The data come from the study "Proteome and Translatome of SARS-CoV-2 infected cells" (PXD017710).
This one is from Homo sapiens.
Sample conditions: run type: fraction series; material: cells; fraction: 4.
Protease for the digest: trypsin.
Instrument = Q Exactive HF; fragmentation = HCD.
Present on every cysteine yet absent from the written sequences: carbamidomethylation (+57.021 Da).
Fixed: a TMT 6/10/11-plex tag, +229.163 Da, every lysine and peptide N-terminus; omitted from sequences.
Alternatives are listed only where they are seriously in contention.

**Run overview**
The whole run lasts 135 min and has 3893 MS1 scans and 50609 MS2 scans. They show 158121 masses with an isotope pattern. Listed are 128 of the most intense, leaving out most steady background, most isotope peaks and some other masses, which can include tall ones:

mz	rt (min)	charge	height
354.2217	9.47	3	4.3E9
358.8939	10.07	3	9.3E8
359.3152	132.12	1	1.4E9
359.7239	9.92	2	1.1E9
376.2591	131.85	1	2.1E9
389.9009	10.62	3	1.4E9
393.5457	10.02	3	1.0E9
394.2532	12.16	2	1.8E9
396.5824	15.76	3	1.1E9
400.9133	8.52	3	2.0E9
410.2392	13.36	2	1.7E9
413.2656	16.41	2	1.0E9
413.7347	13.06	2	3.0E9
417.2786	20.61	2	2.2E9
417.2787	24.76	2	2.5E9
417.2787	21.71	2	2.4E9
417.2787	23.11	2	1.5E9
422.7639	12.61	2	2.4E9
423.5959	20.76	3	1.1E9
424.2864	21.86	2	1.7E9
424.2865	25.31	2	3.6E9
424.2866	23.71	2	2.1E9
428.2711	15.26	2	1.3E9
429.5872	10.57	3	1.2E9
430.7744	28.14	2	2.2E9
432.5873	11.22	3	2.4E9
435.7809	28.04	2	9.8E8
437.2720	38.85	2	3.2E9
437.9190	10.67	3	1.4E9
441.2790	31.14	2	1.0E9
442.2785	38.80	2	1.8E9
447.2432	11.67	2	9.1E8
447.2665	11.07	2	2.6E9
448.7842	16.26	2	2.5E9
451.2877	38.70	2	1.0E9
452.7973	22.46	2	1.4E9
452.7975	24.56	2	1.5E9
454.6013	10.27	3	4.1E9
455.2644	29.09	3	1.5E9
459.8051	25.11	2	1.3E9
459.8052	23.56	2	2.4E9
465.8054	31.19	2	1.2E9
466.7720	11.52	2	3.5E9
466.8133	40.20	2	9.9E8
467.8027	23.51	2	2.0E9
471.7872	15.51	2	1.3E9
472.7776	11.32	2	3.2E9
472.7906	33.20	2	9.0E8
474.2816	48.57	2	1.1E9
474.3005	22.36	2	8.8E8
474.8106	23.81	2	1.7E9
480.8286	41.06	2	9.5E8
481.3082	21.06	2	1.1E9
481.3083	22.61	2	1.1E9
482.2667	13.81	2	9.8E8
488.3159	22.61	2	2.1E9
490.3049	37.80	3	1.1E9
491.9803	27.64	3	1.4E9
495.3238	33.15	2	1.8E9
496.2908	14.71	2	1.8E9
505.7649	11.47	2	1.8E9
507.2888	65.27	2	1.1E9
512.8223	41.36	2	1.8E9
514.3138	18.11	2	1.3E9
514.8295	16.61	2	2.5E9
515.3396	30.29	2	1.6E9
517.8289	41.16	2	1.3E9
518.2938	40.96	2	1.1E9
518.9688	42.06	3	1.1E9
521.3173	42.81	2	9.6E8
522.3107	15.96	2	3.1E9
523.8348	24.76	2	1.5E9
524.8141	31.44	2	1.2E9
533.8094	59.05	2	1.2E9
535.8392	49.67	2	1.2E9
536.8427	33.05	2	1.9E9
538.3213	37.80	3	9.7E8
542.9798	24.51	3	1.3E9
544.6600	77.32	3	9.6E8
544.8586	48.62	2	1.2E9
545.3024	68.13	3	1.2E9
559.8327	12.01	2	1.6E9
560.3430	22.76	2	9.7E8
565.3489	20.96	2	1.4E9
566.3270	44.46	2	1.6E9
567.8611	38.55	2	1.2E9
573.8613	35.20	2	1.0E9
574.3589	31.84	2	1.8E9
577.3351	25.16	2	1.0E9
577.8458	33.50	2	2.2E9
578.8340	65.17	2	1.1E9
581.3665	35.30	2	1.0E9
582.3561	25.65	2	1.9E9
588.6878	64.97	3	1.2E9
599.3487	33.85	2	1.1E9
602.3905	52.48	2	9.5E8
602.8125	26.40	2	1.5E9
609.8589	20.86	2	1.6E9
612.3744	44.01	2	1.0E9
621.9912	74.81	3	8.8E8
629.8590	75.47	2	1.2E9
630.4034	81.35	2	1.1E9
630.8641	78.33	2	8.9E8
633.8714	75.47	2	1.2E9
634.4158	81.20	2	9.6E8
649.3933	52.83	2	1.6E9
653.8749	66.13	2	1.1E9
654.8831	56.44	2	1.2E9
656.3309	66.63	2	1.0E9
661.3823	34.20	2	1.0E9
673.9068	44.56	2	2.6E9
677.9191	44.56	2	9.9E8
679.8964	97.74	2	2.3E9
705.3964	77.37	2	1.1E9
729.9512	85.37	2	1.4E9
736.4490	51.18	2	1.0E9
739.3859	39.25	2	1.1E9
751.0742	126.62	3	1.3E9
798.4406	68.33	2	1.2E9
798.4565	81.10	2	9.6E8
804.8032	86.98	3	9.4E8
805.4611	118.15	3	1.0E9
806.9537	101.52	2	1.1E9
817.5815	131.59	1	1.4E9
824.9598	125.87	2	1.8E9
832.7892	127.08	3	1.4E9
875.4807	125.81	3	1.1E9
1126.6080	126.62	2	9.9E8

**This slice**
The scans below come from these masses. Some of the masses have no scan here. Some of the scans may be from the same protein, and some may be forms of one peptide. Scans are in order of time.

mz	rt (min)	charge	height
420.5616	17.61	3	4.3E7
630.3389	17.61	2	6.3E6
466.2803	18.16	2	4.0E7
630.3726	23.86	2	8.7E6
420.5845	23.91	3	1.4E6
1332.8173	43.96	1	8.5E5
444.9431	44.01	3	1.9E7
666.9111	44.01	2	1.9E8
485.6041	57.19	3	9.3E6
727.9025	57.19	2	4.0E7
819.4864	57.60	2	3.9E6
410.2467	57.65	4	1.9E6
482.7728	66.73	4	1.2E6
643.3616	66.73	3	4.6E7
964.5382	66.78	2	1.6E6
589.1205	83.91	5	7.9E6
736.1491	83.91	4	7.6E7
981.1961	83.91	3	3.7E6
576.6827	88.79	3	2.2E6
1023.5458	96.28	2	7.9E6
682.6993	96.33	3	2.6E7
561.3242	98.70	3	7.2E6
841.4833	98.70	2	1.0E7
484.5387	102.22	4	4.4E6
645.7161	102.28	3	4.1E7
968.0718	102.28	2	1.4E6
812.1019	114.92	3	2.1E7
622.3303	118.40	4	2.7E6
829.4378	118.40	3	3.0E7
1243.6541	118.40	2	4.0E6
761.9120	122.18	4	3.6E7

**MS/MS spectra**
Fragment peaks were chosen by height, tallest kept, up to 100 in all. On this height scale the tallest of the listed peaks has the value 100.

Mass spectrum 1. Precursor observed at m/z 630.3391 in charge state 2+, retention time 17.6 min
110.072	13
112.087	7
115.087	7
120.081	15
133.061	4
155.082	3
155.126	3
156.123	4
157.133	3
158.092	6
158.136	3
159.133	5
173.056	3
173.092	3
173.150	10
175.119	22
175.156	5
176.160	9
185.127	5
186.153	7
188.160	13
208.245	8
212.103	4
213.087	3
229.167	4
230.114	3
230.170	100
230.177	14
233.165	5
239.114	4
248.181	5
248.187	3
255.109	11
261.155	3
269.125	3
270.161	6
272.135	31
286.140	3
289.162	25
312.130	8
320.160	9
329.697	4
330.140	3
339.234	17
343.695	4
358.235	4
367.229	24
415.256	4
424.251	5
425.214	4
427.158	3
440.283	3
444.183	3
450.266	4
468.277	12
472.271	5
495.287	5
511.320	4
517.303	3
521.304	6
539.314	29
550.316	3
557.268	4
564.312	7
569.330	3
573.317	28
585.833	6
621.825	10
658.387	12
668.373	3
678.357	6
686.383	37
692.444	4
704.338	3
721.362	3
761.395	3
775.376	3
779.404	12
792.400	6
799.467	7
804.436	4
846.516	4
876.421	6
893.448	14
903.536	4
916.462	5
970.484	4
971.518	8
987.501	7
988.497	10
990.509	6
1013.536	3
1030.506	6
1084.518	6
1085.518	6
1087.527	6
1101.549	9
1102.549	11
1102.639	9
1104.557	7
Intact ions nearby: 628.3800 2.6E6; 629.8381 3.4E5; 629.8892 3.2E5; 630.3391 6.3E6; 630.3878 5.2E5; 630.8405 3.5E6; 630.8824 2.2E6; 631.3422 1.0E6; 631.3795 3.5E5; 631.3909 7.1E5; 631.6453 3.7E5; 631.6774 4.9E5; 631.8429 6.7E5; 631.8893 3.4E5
Matched peaks: y1 (133.061) | y2 (289.162) | y6 (721.362) | y7 (792.400) | y8 (893.448) | b1 (367.229) | b2 (468.277) | b3 (539.314) | b4 (686.383) | b4²⁺ (343.695) | b5 (799.467) | b7 (971.518) | b8²⁺ (564.312) | y2-NH3 (272.135) | y4-NH3 (444.183) | y5-NH3 (557.268) | y6-NH3 (704.338) | y7-NH3 (775.376) | y8-NH3 (876.421) | b2-H2O (450.266) | b3-H2O (521.304) | b4-H2O (668.373) | a1 (339.234) | a2 (440.283) | a3 (511.320) | a4 (658.387) | precursor-NH3²⁺ (621.825) | int(IGD) (286.140) | int(TAF) (320.160) | H immonium (110.072) | R-NH3 immonium (112.087) | F immonium (120.081) | tag ion (230.170)
Likeliest peptide: HTAFIGDRN
Confidence: 0.99
Source protein: Phosphopantothenate--cysteine ligase (PPCS, Q9HAB8)

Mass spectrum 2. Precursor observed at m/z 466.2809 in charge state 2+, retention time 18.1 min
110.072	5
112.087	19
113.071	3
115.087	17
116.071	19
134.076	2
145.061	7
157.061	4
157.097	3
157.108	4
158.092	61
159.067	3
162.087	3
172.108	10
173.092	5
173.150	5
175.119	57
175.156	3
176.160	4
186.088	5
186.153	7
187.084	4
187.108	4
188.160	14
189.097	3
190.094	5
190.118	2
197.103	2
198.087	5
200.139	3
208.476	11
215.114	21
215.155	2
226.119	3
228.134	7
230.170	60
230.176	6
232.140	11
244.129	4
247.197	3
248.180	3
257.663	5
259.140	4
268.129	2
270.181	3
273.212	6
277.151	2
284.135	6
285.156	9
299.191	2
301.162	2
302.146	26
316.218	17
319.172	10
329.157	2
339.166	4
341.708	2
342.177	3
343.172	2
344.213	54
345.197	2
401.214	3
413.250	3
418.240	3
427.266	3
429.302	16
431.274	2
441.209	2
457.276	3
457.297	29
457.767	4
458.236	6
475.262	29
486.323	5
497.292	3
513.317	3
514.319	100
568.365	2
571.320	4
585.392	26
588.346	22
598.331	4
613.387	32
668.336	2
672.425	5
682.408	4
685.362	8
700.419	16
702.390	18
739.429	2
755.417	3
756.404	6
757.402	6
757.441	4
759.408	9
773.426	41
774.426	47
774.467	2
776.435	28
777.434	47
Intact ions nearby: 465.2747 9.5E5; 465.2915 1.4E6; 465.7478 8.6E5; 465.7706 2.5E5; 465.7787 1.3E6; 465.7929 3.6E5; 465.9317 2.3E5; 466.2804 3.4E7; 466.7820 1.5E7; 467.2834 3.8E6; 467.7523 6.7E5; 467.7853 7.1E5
Matched peaks: y1 (175.119) | y2 (232.140) | y3 (319.172) | y4 (418.240) | y5 (475.262) | y6 (588.346) | b1 (344.213) | b2 (457.297) | b3 (514.319) | b4 (613.387) | b5 (700.419) | b6 (757.441) | y1-H2O (157.108) | y1-NH3 (158.092) | y2-NH3 (215.114) | y3-H2O (301.162) | y3-NH3 (302.146) | y4-NH3 (401.214) | y5-NH3 (458.236) | y6-NH3 (571.320) | b3-NH3 (497.292) | b5-H2O (682.408) | b6-H2O (739.429) | a1 (316.218) | a2 (429.302) | a3 (486.323) | a4 (585.392) | a5 (672.425) | precursor-H2O²⁺ (457.276) | precursor-NH3²⁺ (457.767) | int(SG) (145.061) | int(GV) (157.097) | int(VS) (187.108) | int(GVS-H2O) (226.119) | int(GVS) (244.129) | int(LGV) (270.181) | R-NH3 immonium (112.087) | tag ion (230.170)
Likeliest peptide: NLGVSGR
Confidence: 0.99
Source protein: Cytoplasmic dynein 1 heavy chain 1 (DYNC1H1, Q14204)

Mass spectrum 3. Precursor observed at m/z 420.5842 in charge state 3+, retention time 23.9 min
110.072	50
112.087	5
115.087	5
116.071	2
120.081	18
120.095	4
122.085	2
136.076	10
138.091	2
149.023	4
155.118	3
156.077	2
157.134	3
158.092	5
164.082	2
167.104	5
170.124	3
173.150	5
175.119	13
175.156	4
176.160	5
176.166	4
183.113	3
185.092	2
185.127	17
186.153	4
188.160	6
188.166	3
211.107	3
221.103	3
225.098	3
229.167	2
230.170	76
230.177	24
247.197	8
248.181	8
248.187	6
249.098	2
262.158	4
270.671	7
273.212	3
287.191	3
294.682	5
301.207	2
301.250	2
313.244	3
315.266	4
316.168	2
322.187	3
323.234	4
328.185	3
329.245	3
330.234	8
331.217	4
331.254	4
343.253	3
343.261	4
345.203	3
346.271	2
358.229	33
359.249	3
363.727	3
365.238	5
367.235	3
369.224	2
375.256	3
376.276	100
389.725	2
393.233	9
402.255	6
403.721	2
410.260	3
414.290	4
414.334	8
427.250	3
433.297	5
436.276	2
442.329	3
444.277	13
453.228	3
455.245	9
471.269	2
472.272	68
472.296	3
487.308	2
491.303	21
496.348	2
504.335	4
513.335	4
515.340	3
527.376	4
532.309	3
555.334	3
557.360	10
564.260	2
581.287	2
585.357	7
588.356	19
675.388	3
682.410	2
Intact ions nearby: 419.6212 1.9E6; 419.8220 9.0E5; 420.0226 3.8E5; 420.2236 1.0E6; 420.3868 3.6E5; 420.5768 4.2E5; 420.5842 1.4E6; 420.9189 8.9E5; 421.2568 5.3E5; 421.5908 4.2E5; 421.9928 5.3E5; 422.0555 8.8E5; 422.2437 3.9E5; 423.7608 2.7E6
Matched peaks: y1 (376.276) | y2 (491.303) | y3 (588.356) | y3²⁺ (294.682) | y4 (675.388) | b1 (358.229) | b2 (472.272) | b3 (585.357) | y1-NH3 (359.249) | b2-NH3 (455.245) | a1 (330.234) | a2 (444.277) | a3 (557.360) | tag ion (230.170)
Likeliest peptide: QNISPDK
Confidence: 0.98
Source protein: Cytoplasmic dynein 1 heavy chain 1 (DYNC1H1, Q14204)

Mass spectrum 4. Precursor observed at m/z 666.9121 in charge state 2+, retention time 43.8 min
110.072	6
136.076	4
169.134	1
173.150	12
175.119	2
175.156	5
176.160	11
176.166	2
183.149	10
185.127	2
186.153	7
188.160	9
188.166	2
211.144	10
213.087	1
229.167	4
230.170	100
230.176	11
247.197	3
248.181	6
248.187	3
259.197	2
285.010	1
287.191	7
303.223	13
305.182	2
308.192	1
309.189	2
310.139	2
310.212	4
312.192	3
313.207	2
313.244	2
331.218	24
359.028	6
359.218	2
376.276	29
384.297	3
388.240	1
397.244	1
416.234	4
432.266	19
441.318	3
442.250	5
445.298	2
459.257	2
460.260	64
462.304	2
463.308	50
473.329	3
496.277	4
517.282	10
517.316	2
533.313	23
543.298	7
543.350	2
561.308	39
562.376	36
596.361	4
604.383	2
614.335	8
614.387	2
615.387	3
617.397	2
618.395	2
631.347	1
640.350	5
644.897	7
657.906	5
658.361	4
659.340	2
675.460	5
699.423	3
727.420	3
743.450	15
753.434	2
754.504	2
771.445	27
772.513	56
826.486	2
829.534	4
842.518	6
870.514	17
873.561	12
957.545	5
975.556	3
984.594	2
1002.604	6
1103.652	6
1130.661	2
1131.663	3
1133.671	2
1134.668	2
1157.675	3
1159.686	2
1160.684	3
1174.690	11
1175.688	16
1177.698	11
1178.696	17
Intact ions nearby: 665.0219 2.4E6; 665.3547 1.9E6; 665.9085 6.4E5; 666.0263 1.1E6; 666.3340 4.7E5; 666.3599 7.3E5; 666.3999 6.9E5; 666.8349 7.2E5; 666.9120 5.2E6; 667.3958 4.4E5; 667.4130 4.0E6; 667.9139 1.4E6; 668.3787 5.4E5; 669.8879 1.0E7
Matched peaks: y1 (376.276) | y2 (463.308) | y3 (562.376) | y4 (675.460) | y5 (772.513) | y6 (873.561) | y7 (1002.604) | b1 (331.218) | b2 (460.260) | b3 (561.308) | b4 (658.361) | b5 (771.445) | b6 (870.514) | b7 (957.545) | y2-H2O (445.298) | y5-H2O (754.504) | y7-H2O (984.594) | b2-H2O (442.250) | b3-H2O (543.298) | b4-H2O (640.350) | b5-H2O (753.434) | a1 (303.223) | a2 (432.266) | a3 (533.313) | a5 (743.450) | a6 (842.518) | precursor-H2O²⁺ (657.906) | int(PI-CO) (183.149) | int(PI) (211.144) | int(PIV) (310.212) | int(TPI) (312.192) | int(PIVS) (397.244) | tag ion (230.170)
Likeliest peptide: TETPIVSK
Confidence: 0.99
Source protein: Vesicle-associated membrane protein-associated protein B/C (VAPB, O95292)

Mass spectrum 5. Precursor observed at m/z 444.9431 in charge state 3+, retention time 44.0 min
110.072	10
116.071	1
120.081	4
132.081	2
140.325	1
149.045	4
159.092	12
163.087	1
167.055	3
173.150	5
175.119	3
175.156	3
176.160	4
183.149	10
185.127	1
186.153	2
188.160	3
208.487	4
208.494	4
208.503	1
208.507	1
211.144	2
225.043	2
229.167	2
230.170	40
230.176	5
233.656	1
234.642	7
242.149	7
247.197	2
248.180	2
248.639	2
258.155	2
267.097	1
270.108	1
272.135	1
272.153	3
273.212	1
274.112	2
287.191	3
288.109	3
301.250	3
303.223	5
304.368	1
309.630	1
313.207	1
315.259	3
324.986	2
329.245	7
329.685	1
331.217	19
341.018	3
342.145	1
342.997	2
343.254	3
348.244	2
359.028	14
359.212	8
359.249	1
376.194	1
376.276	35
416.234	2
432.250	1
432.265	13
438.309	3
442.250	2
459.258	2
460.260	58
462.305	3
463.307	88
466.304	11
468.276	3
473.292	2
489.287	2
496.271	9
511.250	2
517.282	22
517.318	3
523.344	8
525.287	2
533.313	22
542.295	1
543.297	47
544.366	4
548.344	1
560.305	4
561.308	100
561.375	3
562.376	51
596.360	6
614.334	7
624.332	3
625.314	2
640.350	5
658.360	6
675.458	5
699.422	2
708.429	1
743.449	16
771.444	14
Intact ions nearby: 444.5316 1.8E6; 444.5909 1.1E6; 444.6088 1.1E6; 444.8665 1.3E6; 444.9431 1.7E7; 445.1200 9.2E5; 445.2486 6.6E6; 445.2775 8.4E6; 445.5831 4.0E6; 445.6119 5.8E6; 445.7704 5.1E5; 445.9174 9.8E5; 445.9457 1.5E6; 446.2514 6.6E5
The same neutral mass as scan 4, in a different charge state and at about the same time. Shared peaks include scan 4's b2, b3, b4, b5, y1, y2, y3 and y4.
Matched peaks: y1 (376.276) | y2 (463.307) | y3 (562.376) | y4 (675.458) | b1 (331.217) | b2 (460.260) | b3 (561.308) | b4 (658.360) | b5 (771.444) | y1-NH3 (359.249) | y3-H2O (544.366) | b2-H2O (442.250) | b3-H2O (543.297) | b4-H2O (640.350) | a1 (303.223) | a2 (432.265) | a3 (533.313) | a5 (743.449) | int(PI-CO) (183.149) | int(PI) (211.144) | tag ion (230.170)
Likeliest peptide: TETPIVSK
Confidence: 0.99
Source protein: Vesicle-associated membrane protein-associated protein B/C (VAPB, O95292)

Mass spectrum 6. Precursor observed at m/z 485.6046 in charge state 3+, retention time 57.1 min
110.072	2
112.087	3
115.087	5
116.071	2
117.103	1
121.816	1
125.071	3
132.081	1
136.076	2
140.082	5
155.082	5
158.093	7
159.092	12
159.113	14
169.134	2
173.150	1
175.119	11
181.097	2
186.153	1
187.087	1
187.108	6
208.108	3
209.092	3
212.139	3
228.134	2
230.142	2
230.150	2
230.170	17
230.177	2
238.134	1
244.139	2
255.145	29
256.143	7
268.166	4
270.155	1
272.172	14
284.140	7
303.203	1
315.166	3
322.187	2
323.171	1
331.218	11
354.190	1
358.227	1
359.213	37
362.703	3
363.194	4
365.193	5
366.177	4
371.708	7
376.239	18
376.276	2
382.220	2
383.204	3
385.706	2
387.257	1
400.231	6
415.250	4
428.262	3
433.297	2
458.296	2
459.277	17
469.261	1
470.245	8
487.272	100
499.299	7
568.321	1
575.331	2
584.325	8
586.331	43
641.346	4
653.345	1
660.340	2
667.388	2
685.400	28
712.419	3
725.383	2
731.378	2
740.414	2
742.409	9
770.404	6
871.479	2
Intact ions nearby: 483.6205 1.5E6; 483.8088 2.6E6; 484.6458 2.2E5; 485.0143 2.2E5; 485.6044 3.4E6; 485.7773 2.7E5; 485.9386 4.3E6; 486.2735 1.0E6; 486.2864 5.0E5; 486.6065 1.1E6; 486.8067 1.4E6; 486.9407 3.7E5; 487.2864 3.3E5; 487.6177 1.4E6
Matched peaks: y1 (175.119) | y2 (272.172) | y3 (400.231) | y4 (499.299) | y5 (586.331) | y6 (685.400) | y7 (871.479) | b1 (359.213) | b2 (487.272) | b3 (584.325) | b4 (770.404) | y1-NH3 (158.093) | y2-NH3 (255.145) | y3-H2O (382.220) | y3-NH3 (383.204) | y5-H2O (568.321) | y6-H2O (667.388) | b2-H2O (469.261) | b2-NH3 (470.245) | a1 (331.218) | a2 (459.277) | a4 (742.409) | int(VS-CO) (159.113) | int(VS) (187.108) | int(VQ) (228.134) | int(PW-CO) (256.143) | int(PW) (284.140) | int(SVQ) (315.166) | R-NH3 immonium (112.087) | W immonium (159.092) | tag ion (230.170)
Likeliest peptide: EQPWVSVQPR
Confidence: 0.99
Source protein: Cytoplasmic dynein 1 heavy chain 1 (DYNC1H1, Q14204)

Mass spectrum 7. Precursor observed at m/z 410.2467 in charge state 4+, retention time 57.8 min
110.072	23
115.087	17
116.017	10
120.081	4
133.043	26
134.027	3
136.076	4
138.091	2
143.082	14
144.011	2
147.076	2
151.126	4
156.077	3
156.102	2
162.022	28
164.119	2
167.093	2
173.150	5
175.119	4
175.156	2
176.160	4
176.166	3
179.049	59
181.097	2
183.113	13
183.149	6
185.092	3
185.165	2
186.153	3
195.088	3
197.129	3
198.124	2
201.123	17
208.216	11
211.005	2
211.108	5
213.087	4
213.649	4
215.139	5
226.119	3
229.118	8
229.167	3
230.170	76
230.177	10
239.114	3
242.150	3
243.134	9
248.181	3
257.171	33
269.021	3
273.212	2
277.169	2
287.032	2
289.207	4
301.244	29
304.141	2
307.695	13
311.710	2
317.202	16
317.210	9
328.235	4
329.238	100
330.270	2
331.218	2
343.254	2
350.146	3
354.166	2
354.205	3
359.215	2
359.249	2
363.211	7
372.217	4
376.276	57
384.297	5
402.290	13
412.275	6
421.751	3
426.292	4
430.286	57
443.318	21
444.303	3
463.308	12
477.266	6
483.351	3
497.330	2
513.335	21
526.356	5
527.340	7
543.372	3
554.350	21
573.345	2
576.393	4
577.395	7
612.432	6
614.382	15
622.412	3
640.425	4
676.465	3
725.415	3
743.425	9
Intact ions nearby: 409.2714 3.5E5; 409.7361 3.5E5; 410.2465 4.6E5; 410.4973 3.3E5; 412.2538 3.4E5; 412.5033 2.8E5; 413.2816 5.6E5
Matched peaks: y1 (376.276) | y2 (513.335) | y2²⁺ (257.171) | y3 (614.382) | y3²⁺ (307.695) | y4 (743.425) | y4²⁺ (372.217) | y5²⁺ (421.751) | b1 (329.238) | b2 (426.292) | b3 (554.350) | y1-NH3 (359.249) | y4-H2O (725.415) | y4-H2O²⁺ (363.211) | y6-H2O²⁺ (477.266) | a1 (301.244) | a3 (526.356) | H immonium (110.072) | tag ion (230.170)
Likeliest peptide: VPQIEVETHK
Confidence: 0.99
Source protein: Cytoplasmic dynein 1 heavy chain 1 (DYNC1H1, Q14204)

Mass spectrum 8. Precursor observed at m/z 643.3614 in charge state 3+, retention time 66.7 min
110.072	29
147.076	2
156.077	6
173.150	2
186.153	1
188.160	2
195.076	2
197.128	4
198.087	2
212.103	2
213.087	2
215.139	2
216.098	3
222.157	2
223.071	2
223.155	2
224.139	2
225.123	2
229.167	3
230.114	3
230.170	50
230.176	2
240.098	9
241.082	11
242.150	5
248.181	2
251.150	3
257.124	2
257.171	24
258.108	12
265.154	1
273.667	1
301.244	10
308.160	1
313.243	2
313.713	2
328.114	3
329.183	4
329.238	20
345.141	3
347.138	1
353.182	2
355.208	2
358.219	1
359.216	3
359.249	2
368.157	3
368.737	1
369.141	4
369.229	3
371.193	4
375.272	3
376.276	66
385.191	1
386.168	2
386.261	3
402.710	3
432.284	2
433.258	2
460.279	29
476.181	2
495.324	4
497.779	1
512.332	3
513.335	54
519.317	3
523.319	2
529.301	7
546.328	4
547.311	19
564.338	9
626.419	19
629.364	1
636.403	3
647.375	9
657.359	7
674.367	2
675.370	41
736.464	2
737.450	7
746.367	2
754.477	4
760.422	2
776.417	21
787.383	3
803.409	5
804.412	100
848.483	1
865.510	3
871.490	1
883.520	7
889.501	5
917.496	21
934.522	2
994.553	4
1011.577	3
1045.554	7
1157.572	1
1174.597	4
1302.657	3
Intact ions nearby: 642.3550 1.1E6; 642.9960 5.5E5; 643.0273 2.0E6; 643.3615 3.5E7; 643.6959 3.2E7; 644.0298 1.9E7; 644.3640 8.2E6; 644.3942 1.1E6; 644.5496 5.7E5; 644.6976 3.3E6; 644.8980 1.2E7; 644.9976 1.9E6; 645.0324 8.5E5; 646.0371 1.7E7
Matched peaks: y1 (376.276) | y2 (513.335) | y2²⁺ (257.171) | y3 (626.419) | y3²⁺ (313.713) | y4 (754.477) | y5 (883.520) | y6 (1011.577) | b1 (329.238) | b2 (460.279) | b3 (547.311) | b4 (675.370) | b5 (804.412) | b6 (917.496) | b7 (1045.554) | b8 (1174.597) | b9 (1302.657) | y1-NH3 (359.249) | y2-H2O (495.324) | y4-H2O (736.464) | y4-NH3 (737.450) | y4-NH3²⁺ (369.229) | y5-H2O (865.510) | y5-H2O²⁺ (433.258) | y6-NH3 (994.553) | y6-NH3²⁺ (497.779) | b3-H2O (529.301) | b4-H2O (657.359) | b5-NH3 (787.383) | b8-NH3 (1157.572) | a1 (301.244) | a2 (432.284) | a3 (519.317) | a4 (647.375) | a5 (776.417) | a6 (889.501) | int(SQ-H2O) (198.087) | int(SQ) (216.098) | int(LH-CO) (223.155) | int(QE-CO) (230.114) | int(QE-H2O) (240.098) | int(IQ) (242.150) | int(LH) (251.150) | int(QE) (258.108) | int(SQE) (345.141) | int(MSQ) (347.138) | int(QEI-H2O) (353.182) | int(QEQ-H2O) (368.157) | int(QEI) (371.193) | int(QEQ) (386.168) | int(MSQE) (476.181) | H immonium (110.072) | tag ion (230.170)
Likeliest peptide: VMSQEIQEQLHK
Confidence: 0.99
Source protein: Cytoplasmic dynein 1 heavy chain 1 (DYNC1H1, Q14204)

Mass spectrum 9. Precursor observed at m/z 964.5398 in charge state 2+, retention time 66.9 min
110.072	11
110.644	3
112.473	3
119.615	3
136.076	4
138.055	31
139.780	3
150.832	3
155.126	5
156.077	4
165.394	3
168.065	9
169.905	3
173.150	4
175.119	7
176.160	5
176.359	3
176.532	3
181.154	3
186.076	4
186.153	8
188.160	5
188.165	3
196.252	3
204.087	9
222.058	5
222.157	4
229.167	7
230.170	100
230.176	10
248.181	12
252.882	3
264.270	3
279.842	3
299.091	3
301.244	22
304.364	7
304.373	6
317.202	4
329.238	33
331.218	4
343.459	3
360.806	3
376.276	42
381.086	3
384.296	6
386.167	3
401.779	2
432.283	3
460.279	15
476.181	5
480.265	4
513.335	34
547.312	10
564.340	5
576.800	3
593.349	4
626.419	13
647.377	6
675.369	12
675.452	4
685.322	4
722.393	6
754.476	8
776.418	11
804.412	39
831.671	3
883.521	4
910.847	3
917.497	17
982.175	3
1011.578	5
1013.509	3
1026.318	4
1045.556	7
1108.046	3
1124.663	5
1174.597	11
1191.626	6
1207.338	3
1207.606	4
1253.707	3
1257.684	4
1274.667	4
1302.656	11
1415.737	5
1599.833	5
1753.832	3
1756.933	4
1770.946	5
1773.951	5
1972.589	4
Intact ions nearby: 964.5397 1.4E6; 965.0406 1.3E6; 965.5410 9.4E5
Same neutral mass as scan 8, in a different charge state and at about the same time. Shared peaks include scan 8's b8, b9, y1, y2, y3, y4, y5 and y6.
Matched peaks: y1 (376.276) | y2 (513.335) | y3 (626.419) | y4 (754.476) | y5 (883.521) | y6 (1011.578) | y7 (1124.663) | y8 (1253.707) | y11 (1599.833) | b1 (329.238) | b2 (460.279) | b3 (547.312) | b4 (675.369) | b5 (804.412) | b6 (917.497) | b7 (1045.556) | b8 (1174.597) | b9 (1302.656) | b10 (1415.737) | a1 (301.244) | a2 (432.283) | a4 (647.377) | a5 (776.418) | a9 (1274.667) | int(QEQ) (386.167) | int(MSQE) (476.181) | H immonium (110.072) | tag ion (230.170)
Likeliest peptide: VMSQEIQEQLHK
Confidence: 0.99
Source protein: Cytoplasmic dynein 1 heavy chain 1 (DYNC1H1, Q14204)
Apparently also in the isolation window: SYIEYQLTPTNTNR [z=2] - y1 (175.119) | b2 (480.265) | b3 (593.349) | b4 (722.393) | b6 (1013.509) | y10 (1207.606)

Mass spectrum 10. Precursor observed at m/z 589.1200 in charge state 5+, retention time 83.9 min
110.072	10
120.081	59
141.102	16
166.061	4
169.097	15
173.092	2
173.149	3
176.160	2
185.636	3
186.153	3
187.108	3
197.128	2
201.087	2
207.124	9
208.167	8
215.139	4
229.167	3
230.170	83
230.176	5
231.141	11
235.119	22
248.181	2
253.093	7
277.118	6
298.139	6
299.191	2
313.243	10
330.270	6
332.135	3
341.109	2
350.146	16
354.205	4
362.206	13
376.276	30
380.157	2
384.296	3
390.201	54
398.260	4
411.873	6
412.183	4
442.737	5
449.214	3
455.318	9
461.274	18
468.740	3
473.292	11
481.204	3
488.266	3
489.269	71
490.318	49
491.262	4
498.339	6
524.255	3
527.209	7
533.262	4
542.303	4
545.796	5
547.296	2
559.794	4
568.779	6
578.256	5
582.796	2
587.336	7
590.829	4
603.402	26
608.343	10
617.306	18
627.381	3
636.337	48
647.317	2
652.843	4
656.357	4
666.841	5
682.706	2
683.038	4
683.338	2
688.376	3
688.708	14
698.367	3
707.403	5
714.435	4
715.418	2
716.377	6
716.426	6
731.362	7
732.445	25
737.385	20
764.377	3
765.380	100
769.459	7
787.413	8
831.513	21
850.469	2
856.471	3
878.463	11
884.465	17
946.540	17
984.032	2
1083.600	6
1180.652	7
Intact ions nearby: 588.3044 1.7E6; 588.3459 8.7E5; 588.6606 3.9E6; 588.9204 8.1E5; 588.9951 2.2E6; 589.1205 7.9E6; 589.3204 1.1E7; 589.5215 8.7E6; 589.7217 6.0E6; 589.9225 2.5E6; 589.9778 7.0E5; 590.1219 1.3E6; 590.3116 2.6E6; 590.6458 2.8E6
Matched peaks: y1 (376.276) | y2 (490.318) | y3 (603.402) | y4 (732.445) | y5 (831.513) | y6 (946.540) | y7 (1083.600) | y7²⁺ (542.303) | y8 (1180.652) | y8²⁺ (590.829) | y9²⁺ (769.459) | y13²⁺ (984.032) | y13³⁺ (656.357) | y14³⁺ (688.708) | b1 (390.201) | b2 (489.269) | b3 (636.337) | b4 (765.380) | b5 (878.463) | b15³⁺ (737.385) | y2-NH3 (473.292) | y4-H2O (714.435) | y4-NH3 (715.418) | a1 (362.206) | a2 (461.274) | a3 (608.343) | a5 (850.469) | int(PA-CO) (141.102) | int(PA) (169.097) | int(AE-CO) (173.092) | int(AE) (201.087) | int(PH-CO) (207.124) | int(PH) (235.119) | int(HD) (253.093) | int(FE) (277.118) | int(PAE) (298.139) | int(PHD) (350.146) | int(PAEN) (412.183) | int(PHDV) (449.214) | int(KP) (455.318) | int(HDVE) (481.204) | int(PAEND) (527.209) | int(PHDVE) (578.256) | int(NDK) (587.336) | int(DKPH) (707.403) | int(ENDK) (716.377) | int(PAENDK) (884.465) | H immonium (110.072) | F immonium (120.081) | tag ion (230.170)
Likeliest peptide: CVFELPAENDKPHDVEINK
Confidence: 0.99
Source protein: Vesicle-associated membrane protein-associated protein B/C (VAPB, O95292)

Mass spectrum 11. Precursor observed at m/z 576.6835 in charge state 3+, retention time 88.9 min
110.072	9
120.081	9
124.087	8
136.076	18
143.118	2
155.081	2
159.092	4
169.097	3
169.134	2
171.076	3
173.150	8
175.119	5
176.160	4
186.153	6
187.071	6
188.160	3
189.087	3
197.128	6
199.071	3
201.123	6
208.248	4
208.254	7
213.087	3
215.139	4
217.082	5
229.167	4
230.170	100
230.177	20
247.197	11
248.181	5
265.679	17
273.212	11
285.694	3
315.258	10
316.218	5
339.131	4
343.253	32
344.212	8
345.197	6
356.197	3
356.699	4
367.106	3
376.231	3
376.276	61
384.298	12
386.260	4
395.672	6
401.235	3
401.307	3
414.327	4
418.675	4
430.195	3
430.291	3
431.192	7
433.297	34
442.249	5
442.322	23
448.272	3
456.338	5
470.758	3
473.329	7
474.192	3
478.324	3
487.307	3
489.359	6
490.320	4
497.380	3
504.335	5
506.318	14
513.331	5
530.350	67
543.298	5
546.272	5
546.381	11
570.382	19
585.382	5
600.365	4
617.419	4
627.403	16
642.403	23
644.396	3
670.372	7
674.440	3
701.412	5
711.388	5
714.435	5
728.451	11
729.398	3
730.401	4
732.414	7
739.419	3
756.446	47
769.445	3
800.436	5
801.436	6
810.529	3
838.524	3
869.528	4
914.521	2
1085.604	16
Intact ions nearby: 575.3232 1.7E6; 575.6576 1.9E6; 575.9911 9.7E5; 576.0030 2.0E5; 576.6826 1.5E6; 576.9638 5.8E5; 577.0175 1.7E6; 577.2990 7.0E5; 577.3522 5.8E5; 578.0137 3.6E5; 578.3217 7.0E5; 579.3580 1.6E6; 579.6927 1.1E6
Matched peaks: none
Likeliest peptide: unknown

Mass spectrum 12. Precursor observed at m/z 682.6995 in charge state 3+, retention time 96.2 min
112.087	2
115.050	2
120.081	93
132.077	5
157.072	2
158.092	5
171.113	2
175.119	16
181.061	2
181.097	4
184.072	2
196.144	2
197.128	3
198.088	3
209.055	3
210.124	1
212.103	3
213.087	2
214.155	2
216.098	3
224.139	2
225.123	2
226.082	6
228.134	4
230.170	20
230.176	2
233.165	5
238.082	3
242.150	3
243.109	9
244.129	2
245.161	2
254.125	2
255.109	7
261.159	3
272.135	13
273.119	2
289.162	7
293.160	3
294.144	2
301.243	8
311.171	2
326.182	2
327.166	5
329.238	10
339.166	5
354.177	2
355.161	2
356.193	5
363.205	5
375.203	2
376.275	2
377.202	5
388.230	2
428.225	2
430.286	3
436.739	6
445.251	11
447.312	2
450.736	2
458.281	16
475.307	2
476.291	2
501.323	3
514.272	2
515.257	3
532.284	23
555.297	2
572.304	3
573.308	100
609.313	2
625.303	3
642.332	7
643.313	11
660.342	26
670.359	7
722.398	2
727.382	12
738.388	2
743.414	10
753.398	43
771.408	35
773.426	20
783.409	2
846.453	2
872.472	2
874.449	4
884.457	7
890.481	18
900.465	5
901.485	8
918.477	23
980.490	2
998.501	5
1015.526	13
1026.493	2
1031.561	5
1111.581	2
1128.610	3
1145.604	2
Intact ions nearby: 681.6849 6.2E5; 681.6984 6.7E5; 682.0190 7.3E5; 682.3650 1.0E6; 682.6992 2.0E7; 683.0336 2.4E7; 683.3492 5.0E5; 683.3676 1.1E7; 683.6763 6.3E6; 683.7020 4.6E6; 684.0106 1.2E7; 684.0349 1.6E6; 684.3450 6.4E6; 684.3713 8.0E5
Matched peaks: y1 (175.119) | y2 (289.162) | y3 (388.230) | y4 (445.251) | y5 (532.284) | y6 (660.342) | y7 (773.426) | y8 (901.485) | y9 (1015.526) | y10 (1128.610) | b1 (329.238) | b2 (458.281) | b3 (573.308) | b4 (670.359) | b5 (771.408) | b6 (918.477) | b7 (1031.561) | b8 (1145.604) | y1-NH3 (158.092) | y2-NH3 (272.135) | y4-NH3 (428.225) | y5-H2O (514.272) | y5-NH3 (515.257) | y6-H2O (642.332) | y6-NH3 (643.313) | y8-NH3 (884.457) | y9-NH3 (998.501) | y10-NH3 (1111.581) | b3-H2O (555.297) | b5-H2O (753.398) | b6-H2O (900.465) | a1 (301.243) | a2 (430.286) | a5 (743.414) | a6 (890.481) | int(QS-H2O) (198.088) | int(DP) (213.087) | int(QL-CO) (214.155) | int(QS) (216.098) | int(LN) (228.134) | int(FL-CO) (233.165) | int(QL) (242.150) | int(NQ) (243.109) | int(SGV) (244.129) | int(QSG-H2O) (255.109) | int(FL) (261.159) | int(QSG) (273.119) | int(LNQ) (356.193) | int(FLN) (375.203) | R-NH3 immonium (112.087) | F immonium (120.081) | tag ion (230.170)
Likeliest peptide: VEDPTFLNQLQSGVNR
Confidence: 0.99
Source protein: Cytoplasmic dynein 1 heavy chain 1 (DYNC1H1, Q14204)

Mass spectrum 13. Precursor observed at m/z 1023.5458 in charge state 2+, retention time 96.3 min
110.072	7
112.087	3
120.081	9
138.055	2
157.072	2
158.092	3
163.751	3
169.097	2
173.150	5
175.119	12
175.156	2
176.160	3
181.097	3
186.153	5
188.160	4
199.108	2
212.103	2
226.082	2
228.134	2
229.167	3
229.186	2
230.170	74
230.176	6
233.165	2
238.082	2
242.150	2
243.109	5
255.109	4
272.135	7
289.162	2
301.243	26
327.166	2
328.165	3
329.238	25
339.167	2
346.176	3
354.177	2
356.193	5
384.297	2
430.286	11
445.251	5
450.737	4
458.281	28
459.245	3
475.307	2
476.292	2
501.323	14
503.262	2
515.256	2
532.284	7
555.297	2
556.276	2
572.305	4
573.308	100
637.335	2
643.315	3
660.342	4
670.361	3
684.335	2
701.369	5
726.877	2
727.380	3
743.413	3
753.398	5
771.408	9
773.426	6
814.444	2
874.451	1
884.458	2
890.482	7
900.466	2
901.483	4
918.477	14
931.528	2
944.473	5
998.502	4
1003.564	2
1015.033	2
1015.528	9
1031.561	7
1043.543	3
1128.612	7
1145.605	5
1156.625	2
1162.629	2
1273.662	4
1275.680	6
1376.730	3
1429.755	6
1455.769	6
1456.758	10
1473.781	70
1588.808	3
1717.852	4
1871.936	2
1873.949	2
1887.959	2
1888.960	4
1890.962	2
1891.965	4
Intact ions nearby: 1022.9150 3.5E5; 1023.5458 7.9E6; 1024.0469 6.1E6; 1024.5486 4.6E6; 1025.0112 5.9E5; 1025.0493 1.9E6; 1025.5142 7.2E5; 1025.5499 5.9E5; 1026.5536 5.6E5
Same neutral mass as scan 12, at another charge and at about the same time. Shared peaks include scan 12's y2, y4, y5, y6, y7, y8, y9 and y10.
Matched peaks: y1 (175.119) | y2 (289.162) | y4 (445.251) | y5 (532.284) | y6 (660.342) | y7 (773.426) | y8 (901.483) | y9 (1015.528) | y10 (1128.612) | y11 (1275.680) | y12 (1376.730) | y13 (1473.781) | y14 (1588.808) | y15 (1717.852) | b1 (329.238) | b2 (458.281) | b3 (573.308) | b4 (670.361) | b5 (771.408) | b6 (918.477) | b7 (1031.561) | b8 (1145.605) | b9 (1273.662) | y1-NH3 (158.092) | y2-NH3 (272.135) | y5-NH3 (515.256) | y6-NH3 (643.315) | y8-NH3 (884.458) | y9-NH3 (998.502) | y13-H2O (1455.769) | y13-NH3 (1456.758) | b3-H2O (555.297) | b5-H2O (753.398) | b6-H2O (900.466) | a1 (301.243) | a2 (430.286) | a5 (743.413) | a6 (890.482) | a7 (1003.564) | precursor-NH3²⁺ (1015.033) | int(PT-H2O) (181.097) | int(PT) (199.108) | int(LN) (228.134) | int(QL) (242.150) | int(NQ) (243.109) | int(PTF-H2O) (328.165) | int(PTF) (346.176) | int(LNQ) (356.193) | int(FLNQ) (503.262) | R-NH3 immonium (112.087) | F immonium (120.081) | tag ion (230.170)
Likeliest peptide: VEDPTFLNQLQSGVNR
Confidence: 0.99
Source protein: Cytoplasmic dynein 1 heavy chain 1 (DYNC1H1, Q14204)

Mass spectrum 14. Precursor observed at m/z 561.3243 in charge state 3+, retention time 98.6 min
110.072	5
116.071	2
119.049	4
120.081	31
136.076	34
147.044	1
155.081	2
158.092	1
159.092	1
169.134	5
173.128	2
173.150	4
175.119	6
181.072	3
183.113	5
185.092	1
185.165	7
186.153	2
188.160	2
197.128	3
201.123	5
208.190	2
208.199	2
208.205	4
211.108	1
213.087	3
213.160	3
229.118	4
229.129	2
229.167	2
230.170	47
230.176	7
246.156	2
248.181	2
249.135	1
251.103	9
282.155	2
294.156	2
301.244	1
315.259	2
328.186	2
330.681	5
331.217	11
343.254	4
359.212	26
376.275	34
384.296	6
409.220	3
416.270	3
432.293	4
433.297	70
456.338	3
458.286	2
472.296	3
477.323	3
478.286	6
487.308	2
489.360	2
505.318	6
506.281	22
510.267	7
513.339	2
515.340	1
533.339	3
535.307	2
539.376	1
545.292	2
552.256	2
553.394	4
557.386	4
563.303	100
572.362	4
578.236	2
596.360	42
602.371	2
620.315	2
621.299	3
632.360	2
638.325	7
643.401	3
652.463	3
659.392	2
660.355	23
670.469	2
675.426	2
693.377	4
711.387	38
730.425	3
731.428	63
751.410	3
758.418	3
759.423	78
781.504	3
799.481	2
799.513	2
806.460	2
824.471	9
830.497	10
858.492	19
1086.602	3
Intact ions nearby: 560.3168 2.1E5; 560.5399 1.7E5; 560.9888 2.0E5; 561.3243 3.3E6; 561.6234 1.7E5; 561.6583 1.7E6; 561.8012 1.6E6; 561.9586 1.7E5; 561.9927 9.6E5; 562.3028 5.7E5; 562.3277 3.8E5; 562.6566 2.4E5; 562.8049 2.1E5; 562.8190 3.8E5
Matched peaks: y1 (376.275) | y2 (433.297) | y3 (596.360) | y4 (711.387) | y5 (824.471) | b1 (359.212) | b2 (506.281) | b3 (563.303) | b4 (660.355) | b5 (759.423) | b6 (858.492) | b8 (1086.602) | y2-NH3 (416.270) | y4-H2O (693.377) | y5-H2O (806.460) | b3-H2O (545.292) | a1 (331.217) | a2 (478.286) | a3 (535.307) | a4 (632.360) | a5 (731.428) | a6 (830.497) | int(GP) (155.081) | int(PV-CO) (169.134) | int(VI-CO) (185.165) | int(PV) (197.128) | int(ID-CO) (201.123) | int(VI) (213.160) | int(ID) (229.118) | int(VID) (328.186) | F immonium (120.081) | Y immonium (136.076) | tag ion (230.170)
Likeliest peptide: EFGPVVIDYGK
Confidence: 0.99
Source protein: Cytoplasmic dynein 1 heavy chain 1 (DYNC1H1, Q14204)

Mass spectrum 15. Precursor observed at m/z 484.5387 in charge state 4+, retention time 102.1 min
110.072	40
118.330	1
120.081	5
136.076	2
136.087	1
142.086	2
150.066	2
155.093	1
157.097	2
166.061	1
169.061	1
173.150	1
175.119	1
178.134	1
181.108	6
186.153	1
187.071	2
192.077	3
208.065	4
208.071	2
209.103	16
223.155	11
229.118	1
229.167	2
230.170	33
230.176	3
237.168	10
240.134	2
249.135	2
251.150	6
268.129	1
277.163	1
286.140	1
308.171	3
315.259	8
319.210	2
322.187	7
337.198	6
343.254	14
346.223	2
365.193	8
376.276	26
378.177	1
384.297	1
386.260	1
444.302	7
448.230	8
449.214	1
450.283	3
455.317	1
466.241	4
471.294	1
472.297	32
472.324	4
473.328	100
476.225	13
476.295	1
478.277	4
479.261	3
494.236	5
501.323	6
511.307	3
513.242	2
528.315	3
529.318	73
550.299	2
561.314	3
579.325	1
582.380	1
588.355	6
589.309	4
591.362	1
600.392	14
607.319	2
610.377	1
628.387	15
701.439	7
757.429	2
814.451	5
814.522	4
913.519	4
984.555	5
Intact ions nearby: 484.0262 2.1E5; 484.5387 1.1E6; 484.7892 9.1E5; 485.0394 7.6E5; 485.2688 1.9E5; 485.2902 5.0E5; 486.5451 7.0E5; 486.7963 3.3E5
Matched peaks: y1 (376.276) | y2 (473.328) | y2²⁺ (237.168) | y3 (588.355) | y4 (701.439) | y5 (814.522) | y6²⁺ (476.295) | b1 (343.254) | b2 (472.297) | b3 (529.318) | b4 (628.387) | b5 (757.429) | b6 (814.451) | b7 (913.519) | b8 (984.555) | b9²⁺ (561.314) | y2-H2O (455.317) | b3-H2O (511.307) | b4-H2O (610.377) | a1 (315.259) | a2 (444.302) | a3 (501.323) | a4 (600.392) | int(GV) (157.097) | int(EG-H2O) (169.061) | int(AH-CO) (181.108) | int(EG) (187.071) | int(AH) (209.103) | int(HI-CO) (223.155) | int(VE) (229.118) | int(HI) (251.150) | int(EGV-H2O) (268.129) | int(EGV) (286.140) | int(VAH) (308.171) | int(AHI) (322.187) | int(GVAH) (365.193) | int(HIID) (479.261) | H immonium (110.072) | tag ion (230.170)
Likeliest peptide: LEGVEGVAHIIDPK
Confidence: 0.99
Source protein: Cytoplasmic dynein 1 heavy chain 1 (DYNC1H1, Q14204)

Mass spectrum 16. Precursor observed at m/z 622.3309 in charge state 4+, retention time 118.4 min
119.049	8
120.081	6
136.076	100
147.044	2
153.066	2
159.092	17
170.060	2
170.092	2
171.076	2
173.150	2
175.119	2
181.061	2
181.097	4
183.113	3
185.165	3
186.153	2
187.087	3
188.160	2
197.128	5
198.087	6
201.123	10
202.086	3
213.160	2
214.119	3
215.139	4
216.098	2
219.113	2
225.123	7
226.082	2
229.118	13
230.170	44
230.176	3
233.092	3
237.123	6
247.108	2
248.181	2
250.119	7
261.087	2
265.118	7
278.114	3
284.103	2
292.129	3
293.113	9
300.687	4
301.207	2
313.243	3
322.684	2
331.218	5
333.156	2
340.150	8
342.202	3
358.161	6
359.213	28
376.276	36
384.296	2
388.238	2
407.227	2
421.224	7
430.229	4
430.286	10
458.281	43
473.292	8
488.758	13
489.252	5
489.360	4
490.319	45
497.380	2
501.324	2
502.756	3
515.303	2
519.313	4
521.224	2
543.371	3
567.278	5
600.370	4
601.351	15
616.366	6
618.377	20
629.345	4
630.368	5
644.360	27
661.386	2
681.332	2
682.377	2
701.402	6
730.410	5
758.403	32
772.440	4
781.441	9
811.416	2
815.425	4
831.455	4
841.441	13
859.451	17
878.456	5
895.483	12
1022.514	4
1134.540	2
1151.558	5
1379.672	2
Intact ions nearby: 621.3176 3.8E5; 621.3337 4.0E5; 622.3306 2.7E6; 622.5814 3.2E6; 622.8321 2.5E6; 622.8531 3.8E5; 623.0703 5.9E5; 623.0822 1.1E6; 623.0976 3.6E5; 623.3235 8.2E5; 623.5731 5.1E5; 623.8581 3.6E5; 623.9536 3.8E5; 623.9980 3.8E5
Matched peaks: y1 (376.276) | y2 (490.319) | y3 (618.377) | y4 (781.441) | y5 (895.483) | b1 (359.213) | b2 (458.281) | b3 (644.360) | b4 (758.403) | b5 (859.451) | b6 (1022.514) | b7 (1151.558) | b9 (1379.672) | y2-NH3 (473.292) | y3-H2O (600.370) | y3-NH3 (601.351) | y5-NH3 (878.456) | b5-H2O (841.441) | b7-NH3 (1134.540) | a1 (331.218) | a2 (430.286) | a3 (616.366) | a4 (730.410) | a5 (831.455) | int(LV-CO) (185.165) | int(NT-H2O) (198.087) | int(LD-CO) (201.123) | int(LV) (213.160) | int(VN) (214.119) | int(NT) (216.098) | int(LD) (229.118) | int(TY-CO) (237.123) | int(TY-H2O) (247.108) | int(NY-CO) (250.119) | int(TY) (265.118) | int(NY) (278.114) | int(YQ) (292.129) | int(YE) (293.113) | int(ELD-H2O) (340.150) | int(LDL) (342.202) | int(ELD) (358.161) | int(YELD) (521.224) | Y immonium (136.076) | W immonium (159.092) | tag ion (230.170)
Likeliest peptide: EVWNTYELDLVNYQNK
Confidence: 0.99
Source protein: Cytoplasmic dynein 1 heavy chain 1 (DYNC1H1, Q14204)

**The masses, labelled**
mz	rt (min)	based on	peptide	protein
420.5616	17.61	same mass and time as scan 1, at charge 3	HTAFIGDRN	PPCS
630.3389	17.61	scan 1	HTAFIGDRN	PPCS
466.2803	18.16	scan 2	NLGVSGR	DYNC1H1
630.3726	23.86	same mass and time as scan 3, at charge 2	QNISPDK	DYNC1H1
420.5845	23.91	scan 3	QNISPDK	DYNC1H1
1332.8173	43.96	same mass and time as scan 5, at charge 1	TETPIVSK	VAPB
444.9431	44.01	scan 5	TETPIVSK	VAPB
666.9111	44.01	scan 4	TETPIVSK	VAPB
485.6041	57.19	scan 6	EQPWVSVQPR	DYNC1H1
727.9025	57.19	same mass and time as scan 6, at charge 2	EQPWVSVQPR	DYNC1H1
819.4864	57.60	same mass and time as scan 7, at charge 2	VPQIEVETHK	DYNC1H1
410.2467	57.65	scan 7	VPQIEVETHK	DYNC1H1
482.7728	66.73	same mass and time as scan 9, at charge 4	VMSQEIQEQLHK	DYNC1H1
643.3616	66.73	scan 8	VMSQEIQEQLHK	DYNC1H1
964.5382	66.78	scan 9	VMSQEIQEQLHK	DYNC1H1
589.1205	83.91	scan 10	CVFELPAENDKPHDVEINK	VAPB
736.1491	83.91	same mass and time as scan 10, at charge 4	CVFELPAENDKPHDVEINK	VAPB
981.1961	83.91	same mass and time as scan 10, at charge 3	CVFELPAENDKPHDVEINK	VAPB
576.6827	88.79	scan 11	no label	-
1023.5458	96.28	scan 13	VEDPTFLNQLQSGVNR	DYNC1H1
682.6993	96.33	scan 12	VEDPTFLNQLQSGVNR	DYNC1H1
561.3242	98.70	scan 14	EFGPVVIDYGK	DYNC1H1
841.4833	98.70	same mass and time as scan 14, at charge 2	EFGPVVIDYGK	DYNC1H1
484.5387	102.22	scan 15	LEGVEGVAHIIDPK	DYNC1H1
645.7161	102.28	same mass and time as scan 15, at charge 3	LEGVEGVAHIIDPK	DYNC1H1
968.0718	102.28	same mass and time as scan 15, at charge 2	LEGVEGVAHIIDPK	DYNC1H1
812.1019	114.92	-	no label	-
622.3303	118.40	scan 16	EVWNTYELDLVNYQNK	DYNC1H1
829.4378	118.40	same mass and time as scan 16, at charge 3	EVWNTYELDLVNYQNK	DYNC1H1
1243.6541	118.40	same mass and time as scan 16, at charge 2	EVWNTYELDLVNYQNK	DYNC1H1
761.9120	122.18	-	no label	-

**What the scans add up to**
- Scans 2, 3, 6, 7, 8, 9, 12, 13, 14, 15 and 16: 9 peptides of Cytoplasmic dynein 1 heavy chain 1 (DYNC1H1, Q14204). These scans cover residues 236-251, 710-716, 1101-1111, 1348-1357, 1468-1483, 2244-2257, 2552-2561, 3255-3266 and 4231-4237 of its 4646 residues.
- Scans 4, 5 and 10: 2 peptides of Vesicle-associated membrane protein-associated protein B/C (VAPB, O95292). These scans cover residues 121-139 and 148-155 of its 243 residues.